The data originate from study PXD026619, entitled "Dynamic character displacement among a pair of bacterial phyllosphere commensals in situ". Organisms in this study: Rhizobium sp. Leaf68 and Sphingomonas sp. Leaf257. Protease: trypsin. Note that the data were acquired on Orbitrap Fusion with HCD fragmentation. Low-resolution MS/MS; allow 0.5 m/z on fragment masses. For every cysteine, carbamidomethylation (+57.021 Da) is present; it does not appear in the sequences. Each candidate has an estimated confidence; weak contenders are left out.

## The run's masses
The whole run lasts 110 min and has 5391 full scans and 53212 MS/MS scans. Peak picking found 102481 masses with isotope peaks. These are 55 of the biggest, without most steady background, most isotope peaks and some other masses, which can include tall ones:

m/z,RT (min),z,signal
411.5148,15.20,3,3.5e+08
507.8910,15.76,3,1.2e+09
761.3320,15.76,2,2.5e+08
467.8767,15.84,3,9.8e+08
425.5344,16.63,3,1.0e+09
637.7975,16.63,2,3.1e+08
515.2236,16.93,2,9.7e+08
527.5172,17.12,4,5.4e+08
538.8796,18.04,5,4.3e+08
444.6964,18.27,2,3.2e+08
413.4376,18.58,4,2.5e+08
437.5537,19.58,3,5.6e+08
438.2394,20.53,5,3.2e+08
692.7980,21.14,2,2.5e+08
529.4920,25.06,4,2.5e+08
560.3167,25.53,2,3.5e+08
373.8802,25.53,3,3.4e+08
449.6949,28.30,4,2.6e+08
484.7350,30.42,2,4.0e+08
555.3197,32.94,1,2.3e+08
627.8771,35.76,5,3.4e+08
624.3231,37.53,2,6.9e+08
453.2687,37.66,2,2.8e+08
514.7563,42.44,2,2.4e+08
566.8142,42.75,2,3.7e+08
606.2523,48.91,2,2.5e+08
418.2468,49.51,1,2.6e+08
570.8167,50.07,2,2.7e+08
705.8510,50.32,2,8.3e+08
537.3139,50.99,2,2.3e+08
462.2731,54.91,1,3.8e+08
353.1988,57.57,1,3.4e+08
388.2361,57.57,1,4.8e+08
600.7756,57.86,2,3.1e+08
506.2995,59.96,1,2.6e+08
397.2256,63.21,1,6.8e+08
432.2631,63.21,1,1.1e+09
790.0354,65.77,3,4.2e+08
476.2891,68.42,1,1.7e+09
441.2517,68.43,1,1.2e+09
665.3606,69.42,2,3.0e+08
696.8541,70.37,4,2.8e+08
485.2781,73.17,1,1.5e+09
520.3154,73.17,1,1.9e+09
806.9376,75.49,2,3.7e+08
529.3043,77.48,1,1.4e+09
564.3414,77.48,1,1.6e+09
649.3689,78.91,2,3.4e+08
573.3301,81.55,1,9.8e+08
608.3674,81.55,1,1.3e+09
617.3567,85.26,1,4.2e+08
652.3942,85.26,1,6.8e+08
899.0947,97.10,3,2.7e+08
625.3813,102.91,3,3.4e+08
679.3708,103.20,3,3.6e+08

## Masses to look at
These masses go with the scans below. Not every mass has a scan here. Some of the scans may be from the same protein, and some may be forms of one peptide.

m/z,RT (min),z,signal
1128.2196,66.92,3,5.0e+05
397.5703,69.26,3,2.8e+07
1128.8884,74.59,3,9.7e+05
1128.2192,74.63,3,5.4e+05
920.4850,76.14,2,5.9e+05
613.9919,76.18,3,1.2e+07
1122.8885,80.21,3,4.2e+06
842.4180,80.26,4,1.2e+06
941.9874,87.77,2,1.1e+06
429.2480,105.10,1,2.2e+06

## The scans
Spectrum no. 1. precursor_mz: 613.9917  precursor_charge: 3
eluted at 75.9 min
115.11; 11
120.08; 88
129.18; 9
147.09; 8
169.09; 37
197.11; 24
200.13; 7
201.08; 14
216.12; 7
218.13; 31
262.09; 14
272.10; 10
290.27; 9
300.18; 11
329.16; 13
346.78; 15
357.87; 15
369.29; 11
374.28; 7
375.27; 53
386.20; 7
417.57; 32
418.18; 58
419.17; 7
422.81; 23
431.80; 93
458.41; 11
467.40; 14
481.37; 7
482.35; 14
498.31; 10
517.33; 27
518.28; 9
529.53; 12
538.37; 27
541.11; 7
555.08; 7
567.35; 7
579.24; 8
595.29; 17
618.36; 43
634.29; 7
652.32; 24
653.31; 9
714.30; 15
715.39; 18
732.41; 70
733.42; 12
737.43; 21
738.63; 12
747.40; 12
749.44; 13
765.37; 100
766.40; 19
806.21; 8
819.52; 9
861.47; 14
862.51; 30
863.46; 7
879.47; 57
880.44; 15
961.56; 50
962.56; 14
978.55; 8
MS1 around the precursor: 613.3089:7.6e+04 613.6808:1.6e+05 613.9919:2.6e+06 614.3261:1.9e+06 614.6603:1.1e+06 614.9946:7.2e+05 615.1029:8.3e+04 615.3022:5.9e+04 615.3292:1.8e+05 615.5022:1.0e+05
Best match: GGTEHIGLPVFNTVAEAK
How sure: high
Source protein: Succinate--CoA ligase subunit alpha (sucD, A0ABU5LLZ6, Sphingomonas sanguinis)
Peaks accounted for:
ion	m/z
b2	115.11
immonium F	120.08
y1	147.09
y2-H2O	200.13
b3	216.12
y2	218.13
y3-H2O	329.16
y4	418.18
y4+i	419.17
b9-H2O²⁺	422.81
b9²⁺	431.80
b5	482.35
y5	517.33
y5+i	518.28
y10²⁺	538.37
b11²⁺	555.08
a6	567.35
b6	595.29
y6	618.36
b7-H2O	634.29
b7	652.32
b7+i	653.31
y7-NH3	715.39
y7	732.41
y7+i	733.42
a8	737.43
b8-H2O or b15²⁺	747.40
b8	765.37
b8+i	766.40
y8-H2O	861.47
b9	862.51
y8	879.47
y8+i	880.44
b10	961.56
b10+i	962.56
y9	978.55

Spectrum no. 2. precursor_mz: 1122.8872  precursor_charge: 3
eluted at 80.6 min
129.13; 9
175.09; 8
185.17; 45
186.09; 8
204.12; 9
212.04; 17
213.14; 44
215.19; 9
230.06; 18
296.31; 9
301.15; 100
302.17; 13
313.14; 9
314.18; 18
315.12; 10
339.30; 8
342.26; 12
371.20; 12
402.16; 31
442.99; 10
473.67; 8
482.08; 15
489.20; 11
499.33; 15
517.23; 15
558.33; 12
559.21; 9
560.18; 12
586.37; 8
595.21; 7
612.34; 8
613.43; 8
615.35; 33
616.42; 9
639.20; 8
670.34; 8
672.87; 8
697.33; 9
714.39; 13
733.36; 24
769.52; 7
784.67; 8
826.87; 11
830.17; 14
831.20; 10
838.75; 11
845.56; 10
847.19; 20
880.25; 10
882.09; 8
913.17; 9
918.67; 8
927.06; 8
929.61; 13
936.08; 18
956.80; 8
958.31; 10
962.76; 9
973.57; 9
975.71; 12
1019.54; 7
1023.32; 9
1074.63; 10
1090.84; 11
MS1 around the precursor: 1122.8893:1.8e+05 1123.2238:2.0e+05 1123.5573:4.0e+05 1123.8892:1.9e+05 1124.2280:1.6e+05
Best match: VITQGMTGETGTFHTQQALAYGTQMVGGVTPGK
How sure: fairly high
Source protein: Succinate--CoA ligase subunit alpha (sucD, A0ABU5LLZ6, Sphingomonas sanguinis)
Peaks accounted for:
ion	m/z
y1-H2O	129.13
a2	185.17
y2	204.12
b2	213.14
y3	301.15
b3	314.18
y4	402.16
b5	499.33
y6	558.33
b6-H2O	612.34
y7	615.35
y7+i	616.42
y8-NH3	697.33
y8	714.39
b16²⁺ or y9	845.56
b18-H2O²⁺	936.08
y10	973.57
y11	1074.63

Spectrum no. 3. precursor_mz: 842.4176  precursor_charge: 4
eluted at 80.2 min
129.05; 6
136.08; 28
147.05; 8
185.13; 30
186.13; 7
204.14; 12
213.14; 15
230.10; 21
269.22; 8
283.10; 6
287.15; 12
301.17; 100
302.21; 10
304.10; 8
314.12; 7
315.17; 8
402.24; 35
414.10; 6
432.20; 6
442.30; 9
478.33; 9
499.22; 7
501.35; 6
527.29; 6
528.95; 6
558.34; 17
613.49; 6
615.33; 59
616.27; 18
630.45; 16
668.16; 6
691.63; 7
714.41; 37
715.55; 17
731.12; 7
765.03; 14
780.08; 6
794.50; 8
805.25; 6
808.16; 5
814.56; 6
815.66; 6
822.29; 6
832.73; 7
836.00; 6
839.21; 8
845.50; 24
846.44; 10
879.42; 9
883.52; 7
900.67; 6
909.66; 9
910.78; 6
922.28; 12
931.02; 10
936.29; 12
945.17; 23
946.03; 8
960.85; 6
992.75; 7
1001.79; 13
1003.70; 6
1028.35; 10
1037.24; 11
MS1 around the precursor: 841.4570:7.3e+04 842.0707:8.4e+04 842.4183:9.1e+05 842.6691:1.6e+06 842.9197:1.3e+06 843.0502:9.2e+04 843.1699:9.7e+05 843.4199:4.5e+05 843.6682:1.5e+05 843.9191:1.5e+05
The same neutral mass as scan 2, at another charge and at about the same time. The peaks in common include that scan's b3, b5, y2, y3, y4, y6, y7 and y8.
Best match: VITQGMTGETGTFHTQQALAYGTQMVGGVTPGK
How sure: high
Source protein: Succinate--CoA ligase subunit alpha (sucD, A0ABU5LLZ6, Sphingomonas sanguinis)
Peaks accounted for:
ion	m/z
y1-H2O	129.05
immonium Y	136.08
y1	147.05
a2	185.13
y2	204.14
b2	213.14
y3-H2O	283.10
y3	301.17
b3	314.12
y4	402.24
b4	442.30
b5	499.22
y5	501.35
y6	558.34
y7	615.33
y7+i	616.27
b6	630.45
y8	714.41
y8+i	715.55
y22³⁺	765.03
y9	845.50
y9+i	846.44
b17²⁺	909.66
b18²⁺ or y19-H2O²⁺	945.17
b19²⁺	1001.79
b20²⁺	1037.24

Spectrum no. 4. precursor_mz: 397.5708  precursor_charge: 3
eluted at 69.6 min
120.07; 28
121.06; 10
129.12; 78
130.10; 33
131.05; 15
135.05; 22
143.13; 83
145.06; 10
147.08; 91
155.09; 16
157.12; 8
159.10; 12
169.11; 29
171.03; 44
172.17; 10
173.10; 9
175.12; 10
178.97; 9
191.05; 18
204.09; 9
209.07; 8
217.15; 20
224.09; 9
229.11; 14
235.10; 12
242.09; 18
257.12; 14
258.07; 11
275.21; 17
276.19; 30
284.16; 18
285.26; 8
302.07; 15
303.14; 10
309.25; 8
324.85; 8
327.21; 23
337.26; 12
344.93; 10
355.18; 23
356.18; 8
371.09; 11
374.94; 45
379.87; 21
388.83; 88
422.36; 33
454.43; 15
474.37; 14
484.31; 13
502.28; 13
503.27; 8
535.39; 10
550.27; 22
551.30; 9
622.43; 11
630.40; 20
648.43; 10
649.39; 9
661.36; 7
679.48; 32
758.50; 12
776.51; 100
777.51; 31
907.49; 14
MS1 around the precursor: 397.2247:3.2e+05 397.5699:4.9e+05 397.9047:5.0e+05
Best match: IGIMPGSIFKK
How sure: high
Source protein: Succinate--CoA ligase subunit alpha (sucD, A0ABU5LLZ6, Sphingomonas sanguinis)
Peaks accounted for:
ion	m/z
immonium F	120.07
y1-H2O	129.12
a2	143.13
y1	147.08
b2	171.03
b5²⁺ or y2-H2O	257.12
y2	275.21
b6-H2O²⁺	276.19
b3	284.16
y7²⁺	388.83
y3	422.36
y8²⁺	454.43
y4	535.39
y5	622.43
y6-H2O	661.36
y6	679.48
y7	776.51
y7+i	777.51
y8	907.49

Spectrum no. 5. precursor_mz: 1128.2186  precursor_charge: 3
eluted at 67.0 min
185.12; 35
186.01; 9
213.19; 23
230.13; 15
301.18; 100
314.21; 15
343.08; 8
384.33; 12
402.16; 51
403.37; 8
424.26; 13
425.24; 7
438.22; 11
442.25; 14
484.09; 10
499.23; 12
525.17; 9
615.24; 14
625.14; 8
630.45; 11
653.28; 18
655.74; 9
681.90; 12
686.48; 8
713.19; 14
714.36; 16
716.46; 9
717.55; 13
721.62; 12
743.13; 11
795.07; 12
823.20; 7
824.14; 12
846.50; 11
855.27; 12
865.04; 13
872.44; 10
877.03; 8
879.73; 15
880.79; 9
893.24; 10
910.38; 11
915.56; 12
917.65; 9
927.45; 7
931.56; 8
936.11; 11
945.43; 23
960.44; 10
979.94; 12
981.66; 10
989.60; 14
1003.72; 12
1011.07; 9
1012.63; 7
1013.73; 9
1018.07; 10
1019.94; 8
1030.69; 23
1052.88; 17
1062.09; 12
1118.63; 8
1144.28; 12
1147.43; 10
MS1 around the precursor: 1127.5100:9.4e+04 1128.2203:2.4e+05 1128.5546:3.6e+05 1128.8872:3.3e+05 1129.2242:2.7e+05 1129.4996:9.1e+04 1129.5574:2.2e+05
Relative to scan 3, the neutral mass is about 15.99 Da heavier. The peaks in common include scan 3's b3, b4, b5, b6, y3, y4, y7 and y8.
Best match: VITQGMTGETGTFHTQQALAYGTQM[+15.9949]VGGVTPGK
How sure: high
Source protein: Succinate--CoA ligase subunit alpha (sucD, A0ABU5LLZ6, Sphingomonas sanguinis)
Peaks accounted for:
ion	m/z
a2	185.12
b2	213.19
y3	301.18
b3	314.21
y4	402.16
b4-H2O	424.26
b4	442.25
b5	499.23
y7	615.24
b6	630.45
y8	714.36
b18-H2O²⁺	936.11
b18²⁺	945.43
y10	989.60
y20²⁺	1030.69
b21²⁺	1118.63
y12 or b22²⁺	1147.43

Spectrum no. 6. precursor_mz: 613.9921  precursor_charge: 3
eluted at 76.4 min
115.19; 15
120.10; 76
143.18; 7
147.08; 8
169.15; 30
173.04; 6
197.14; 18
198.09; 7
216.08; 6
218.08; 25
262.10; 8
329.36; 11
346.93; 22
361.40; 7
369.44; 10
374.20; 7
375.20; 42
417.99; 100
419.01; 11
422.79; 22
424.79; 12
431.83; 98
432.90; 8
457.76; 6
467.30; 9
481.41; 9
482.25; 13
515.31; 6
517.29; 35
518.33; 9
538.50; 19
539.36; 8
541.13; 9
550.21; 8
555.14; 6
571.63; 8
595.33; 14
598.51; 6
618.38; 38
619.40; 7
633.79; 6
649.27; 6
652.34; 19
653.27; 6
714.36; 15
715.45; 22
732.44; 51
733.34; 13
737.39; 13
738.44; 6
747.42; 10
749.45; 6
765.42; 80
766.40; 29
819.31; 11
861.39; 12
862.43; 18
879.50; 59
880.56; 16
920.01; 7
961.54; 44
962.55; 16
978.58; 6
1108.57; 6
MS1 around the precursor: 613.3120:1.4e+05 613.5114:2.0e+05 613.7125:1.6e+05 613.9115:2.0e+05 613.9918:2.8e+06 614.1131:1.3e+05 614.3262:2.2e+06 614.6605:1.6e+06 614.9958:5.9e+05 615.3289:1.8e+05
Same precursor as scan 1 and at about the same time. Recurring here: scan 1's y1, y2, y5, y6, y7, y8, y9 and y10²⁺.
Best match: GGTEHIGLPVFNTVAEAK
How sure: high
Source protein: Succinate--CoA ligase subunit alpha (sucD, A0ABU5LLZ6, Sphingomonas sanguinis)
Peaks accounted for:
ion	m/z
b2	115.19
immonium F	120.10
y1	147.08
b3	216.08
y2	218.08
b9-H2O²⁺	422.79
b9²⁺	431.83
b10²⁺	481.41
b5	482.25
y5	517.29
y5+i	518.33
y10²⁺	538.50
b6	595.33
y6	618.38
y6+i	619.40
b7	652.34
b7+i	653.27
y7-H2O	714.36
y7-NH3	715.45
y7	732.44
y7+i	733.34
a8	737.39
b8-H2O or b15²⁺	747.42
b8	765.42
b8+i	766.40
y8-H2O	861.39
b9	862.43
y8	879.50
y8+i	880.56
b10	961.54
b10+i	962.55
y9	978.58
b11	1108.57

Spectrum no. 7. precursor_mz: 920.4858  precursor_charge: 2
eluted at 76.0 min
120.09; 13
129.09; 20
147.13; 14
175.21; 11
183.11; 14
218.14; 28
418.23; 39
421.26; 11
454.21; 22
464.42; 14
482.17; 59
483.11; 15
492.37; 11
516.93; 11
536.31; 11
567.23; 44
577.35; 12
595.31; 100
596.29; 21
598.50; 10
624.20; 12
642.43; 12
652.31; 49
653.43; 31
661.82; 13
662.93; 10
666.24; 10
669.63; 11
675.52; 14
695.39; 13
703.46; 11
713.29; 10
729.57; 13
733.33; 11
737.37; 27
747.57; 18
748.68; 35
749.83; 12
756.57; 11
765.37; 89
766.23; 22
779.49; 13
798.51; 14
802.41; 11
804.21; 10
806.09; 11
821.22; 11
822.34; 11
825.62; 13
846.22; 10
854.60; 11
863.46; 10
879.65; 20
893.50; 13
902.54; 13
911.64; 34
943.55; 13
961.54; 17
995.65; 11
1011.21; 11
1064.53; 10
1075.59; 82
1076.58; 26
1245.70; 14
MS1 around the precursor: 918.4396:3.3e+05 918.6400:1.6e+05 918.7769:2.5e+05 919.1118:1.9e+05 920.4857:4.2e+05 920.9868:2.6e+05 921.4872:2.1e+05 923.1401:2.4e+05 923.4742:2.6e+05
The same neutral mass as scan 6, in a different charge state and at about the same time. Recurring here: scan 6's b5, b6, b7, b8, b10, y1 and y2.
Best match: GGTEHIGLPVFNTVAEAK
How sure: high
Source protein: Succinate--CoA ligase subunit alpha (sucD, A0ABU5LLZ6, Sphingomonas sanguinis)
Peaks accounted for:
ion	m/z
immonium F	120.09
y1-H2O	129.09
y1	147.13
y2	218.14
y4	418.23
a5	454.21
b5	482.17
b5+i	483.11
a6	567.23
b6-H2O	577.35
b6	595.31
b6+i	596.29
b7	652.31
a8	737.37
y14²⁺	748.68
b8	765.37
b8+i	766.23
y16²⁺	863.46
parent-H2O²⁺	911.64
b10-H2O	943.55
b10	961.54
y10	1075.59
y10+i	1076.58
y12	1245.70

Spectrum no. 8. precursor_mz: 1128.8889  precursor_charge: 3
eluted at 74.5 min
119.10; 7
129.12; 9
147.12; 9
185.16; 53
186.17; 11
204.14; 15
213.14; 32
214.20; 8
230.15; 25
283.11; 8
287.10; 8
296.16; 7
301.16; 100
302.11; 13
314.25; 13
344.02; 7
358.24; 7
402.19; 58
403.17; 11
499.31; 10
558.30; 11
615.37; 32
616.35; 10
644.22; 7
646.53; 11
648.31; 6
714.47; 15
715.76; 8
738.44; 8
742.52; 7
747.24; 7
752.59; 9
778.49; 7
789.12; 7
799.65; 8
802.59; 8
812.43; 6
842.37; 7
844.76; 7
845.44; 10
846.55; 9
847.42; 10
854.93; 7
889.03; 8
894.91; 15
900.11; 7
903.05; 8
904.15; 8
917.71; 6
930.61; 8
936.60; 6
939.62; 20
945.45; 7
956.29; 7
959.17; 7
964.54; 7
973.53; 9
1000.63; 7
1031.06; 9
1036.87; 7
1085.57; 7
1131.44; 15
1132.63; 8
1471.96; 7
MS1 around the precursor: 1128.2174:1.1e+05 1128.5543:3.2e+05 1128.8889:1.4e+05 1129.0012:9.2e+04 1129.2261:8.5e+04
Best match: VITQGM[+15.9949]TGETGTFHTQQALAYGTQMVGGVTPGK with an M+2 precursor
How sure: high
Source protein: Succinate--CoA ligase subunit alpha (sucD, A0ABU5LLZ6, Sphingomonas sanguinis)
Peaks accounted for:
ion	m/z
y1-H2O	129.12
y1	147.12
a2	185.16
y2	204.14
b2	213.14
y3-H2O	283.11
b3-H2O	296.16
y3	301.16
b3	314.25
y4	402.19
y4+i	403.17
b5	499.31
y6	558.30
y7	615.37
y7+i	616.35
y8	714.47
b7	747.24
y9	845.44
y18-NH3²⁺ or y18-H2O²⁺	894.91
b17²⁺	917.71
y10	973.53
b19-H2O²⁺	1000.63
y12	1131.44
y12+i	1132.63

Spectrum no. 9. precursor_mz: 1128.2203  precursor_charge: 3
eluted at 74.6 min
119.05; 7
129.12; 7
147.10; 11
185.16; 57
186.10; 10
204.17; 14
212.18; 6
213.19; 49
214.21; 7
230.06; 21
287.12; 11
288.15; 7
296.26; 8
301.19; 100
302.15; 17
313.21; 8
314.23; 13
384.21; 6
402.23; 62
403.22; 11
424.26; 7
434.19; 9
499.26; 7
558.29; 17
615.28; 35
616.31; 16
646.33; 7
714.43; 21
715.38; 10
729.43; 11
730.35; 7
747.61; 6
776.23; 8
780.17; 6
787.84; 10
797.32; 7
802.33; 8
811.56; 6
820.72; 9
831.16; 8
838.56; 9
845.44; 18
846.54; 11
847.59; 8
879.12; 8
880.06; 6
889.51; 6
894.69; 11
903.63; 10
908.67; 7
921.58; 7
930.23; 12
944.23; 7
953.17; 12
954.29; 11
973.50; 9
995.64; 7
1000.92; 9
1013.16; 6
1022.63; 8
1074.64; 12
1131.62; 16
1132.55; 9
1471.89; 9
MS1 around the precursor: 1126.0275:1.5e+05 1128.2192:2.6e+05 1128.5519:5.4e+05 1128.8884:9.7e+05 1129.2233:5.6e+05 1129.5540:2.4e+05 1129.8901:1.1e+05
The same precursor as scan 5, but 8 min later. A modification may sit on another residue here, which would move the fragments between the two sites. The peaks in common include that scan's b2, b3, b5, y3, y4, y7 and y8.
Best match: VITQGM[+15.9949]TGETGTFHTQQALAYGTQMVGGVTPGK
How sure: high
Source protein: Succinate--CoA ligase subunit alpha (sucD, A0ABU5LLZ6, Sphingomonas sanguinis)
Peaks accounted for:
ion	m/z
y1-H2O	129.12
y1	147.10
a2	185.16
y2	204.17
b2	213.19
b3-H2O	296.26
y3	301.19
b3	314.23
y4-H2O	384.21
y4	402.23
y4+i	403.22
b4-H2O	424.26
b5	499.26
y6	558.29
y7	615.28
y7+i	616.31
b6	646.33
y8	714.43
y8+i	715.38
b7-H2O	729.43
y9	845.44
y9+i	846.54
y18-H2O²⁺	894.69
y18²⁺	903.63
b17-H2O²⁺	908.67
b18²⁺	953.17
y10	973.50
y20²⁺	1022.63
y11	1074.64
y12	1131.62
y12+i	1132.55

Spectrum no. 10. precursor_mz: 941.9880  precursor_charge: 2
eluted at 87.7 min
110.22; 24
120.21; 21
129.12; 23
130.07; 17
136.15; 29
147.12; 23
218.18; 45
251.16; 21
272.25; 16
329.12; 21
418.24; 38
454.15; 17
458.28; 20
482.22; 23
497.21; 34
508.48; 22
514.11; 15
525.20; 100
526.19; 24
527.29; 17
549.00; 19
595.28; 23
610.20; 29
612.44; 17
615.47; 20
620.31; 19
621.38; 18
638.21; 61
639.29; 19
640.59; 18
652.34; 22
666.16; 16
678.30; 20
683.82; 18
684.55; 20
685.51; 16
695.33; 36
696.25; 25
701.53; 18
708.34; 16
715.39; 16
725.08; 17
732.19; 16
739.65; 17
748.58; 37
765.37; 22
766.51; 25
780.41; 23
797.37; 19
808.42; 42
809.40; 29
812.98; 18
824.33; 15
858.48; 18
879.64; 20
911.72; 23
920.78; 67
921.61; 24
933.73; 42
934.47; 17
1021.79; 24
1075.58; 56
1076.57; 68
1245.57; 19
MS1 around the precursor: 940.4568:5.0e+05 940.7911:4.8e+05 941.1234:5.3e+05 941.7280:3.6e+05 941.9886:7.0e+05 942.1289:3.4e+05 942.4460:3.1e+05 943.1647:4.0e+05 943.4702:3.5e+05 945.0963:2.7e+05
Against scan 7, the neutral mass is about 43.00 Da heavier. The peaks in common include that scan's y1, y2, y4, y10, y12 and y14²⁺. Moved by the same mass: that scan's b5 to 525.20, b6 to 638.21, b7 to 695.33, b8 to 808.42.
Best match: [+43.0058]-GGTEHIGLPVFNTVAEAK
How sure: medium
Source protein: Succinate--CoA ligase subunit alpha (sucD, A0ABU5LLZ6, Sphingomonas sanguinis), if the peptide is right
Peaks accounted for:
ion	m/z
immonium H	110.22
immonium F	120.21
y1-H2O	129.12
y1	147.12
y2	218.18
y4	418.24
a5	497.21
b5	525.20
b5+i	526.19
b6-H2O	620.31
b6	638.21
b6+i	639.29
b7	695.33
y7-NH3	715.39
y14²⁺	748.58
a8	780.41
b8	808.42
y15²⁺	812.98
y10	1075.58
y12	1245.57

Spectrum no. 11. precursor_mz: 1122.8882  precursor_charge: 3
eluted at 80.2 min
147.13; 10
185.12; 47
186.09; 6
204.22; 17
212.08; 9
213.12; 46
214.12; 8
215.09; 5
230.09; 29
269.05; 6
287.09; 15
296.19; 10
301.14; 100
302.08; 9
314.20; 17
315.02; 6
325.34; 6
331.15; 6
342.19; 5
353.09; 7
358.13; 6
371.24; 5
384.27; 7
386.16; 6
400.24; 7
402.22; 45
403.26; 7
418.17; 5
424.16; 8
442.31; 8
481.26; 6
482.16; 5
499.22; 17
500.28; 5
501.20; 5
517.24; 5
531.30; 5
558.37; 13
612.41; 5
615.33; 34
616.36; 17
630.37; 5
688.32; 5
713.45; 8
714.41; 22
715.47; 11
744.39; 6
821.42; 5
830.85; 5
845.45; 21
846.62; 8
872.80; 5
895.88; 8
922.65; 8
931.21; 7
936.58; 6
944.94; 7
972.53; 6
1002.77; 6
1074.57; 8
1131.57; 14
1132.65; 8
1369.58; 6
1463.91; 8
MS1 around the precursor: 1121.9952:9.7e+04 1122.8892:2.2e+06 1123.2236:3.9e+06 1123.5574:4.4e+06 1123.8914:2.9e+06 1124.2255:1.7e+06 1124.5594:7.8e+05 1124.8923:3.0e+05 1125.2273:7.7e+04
Same neutral mass as scan 3, at another charge and at about the same time. The peaks in common include that scan's y2, y3, y4, y5, y6, y7, y8 and y9.
Best match: VITQGMTGETGTFHTQQALAYGTQMVGGVTPGK
How sure: high
Source protein: Succinate--CoA ligase subunit alpha (sucD, A0ABU5LLZ6, Sphingomonas sanguinis)
Peaks accounted for:
ion	m/z
y1	147.13
a2	185.12
y2	204.22
b2	213.12
b3-H2O	296.19
y3	301.14
b3	314.20
y4-H2O	384.27
y4	402.22
y4+i	403.26
b4-H2O	424.16
b4	442.31
b5-H2O	481.26
b5	499.22
b5+i	500.28
y5	501.20
y6	558.37
y7	615.33
y7+i	616.36
b6	630.37
y8	714.41
y8+i	715.47
y9	845.45
y9+i	846.62
y11	1074.57
y12	1131.57
y12+i	1132.65

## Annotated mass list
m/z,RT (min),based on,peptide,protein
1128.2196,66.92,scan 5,VITQGMTGETGTFHTQQALAYGTQM[+15.9949]VGGVTPGK,sucD
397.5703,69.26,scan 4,IGIMPGSIFKK,sucD
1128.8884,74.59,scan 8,VITQGM[+15.9949]TGETGTFHTQQALAYGTQMVGGVTPGK with an M+2 precursor,sucD
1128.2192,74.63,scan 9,VITQGM[+15.9949]TGETGTFHTQQALAYGTQMVGGVTPGK,sucD
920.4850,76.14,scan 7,GGTEHIGLPVFNTVAEAK,sucD
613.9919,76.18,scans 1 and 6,GGTEHIGLPVFNTVAEAK,sucD
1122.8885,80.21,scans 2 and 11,VITQGMTGETGTFHTQQALAYGTQMVGGVTPGK,sucD
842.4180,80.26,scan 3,VITQGMTGETGTFHTQQALAYGTQMVGGVTPGK,sucD
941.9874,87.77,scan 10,[+43.0058]-GGTEHIGLPVFNTVAEAK (uncertain),"sucD, if the peptide is right"
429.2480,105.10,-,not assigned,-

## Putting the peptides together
- Scans 1, 2, 3, 4, 5, 6, 7, 8, 9 and 11: 3 peptides of Succinate--CoA ligase subunit alpha (sucD, A0ABU5LLZ6, Sphingomonas sanguinis). These scans cover residues 11-61 and 135-145 of its 294 residues. Scan 10 may belong here too.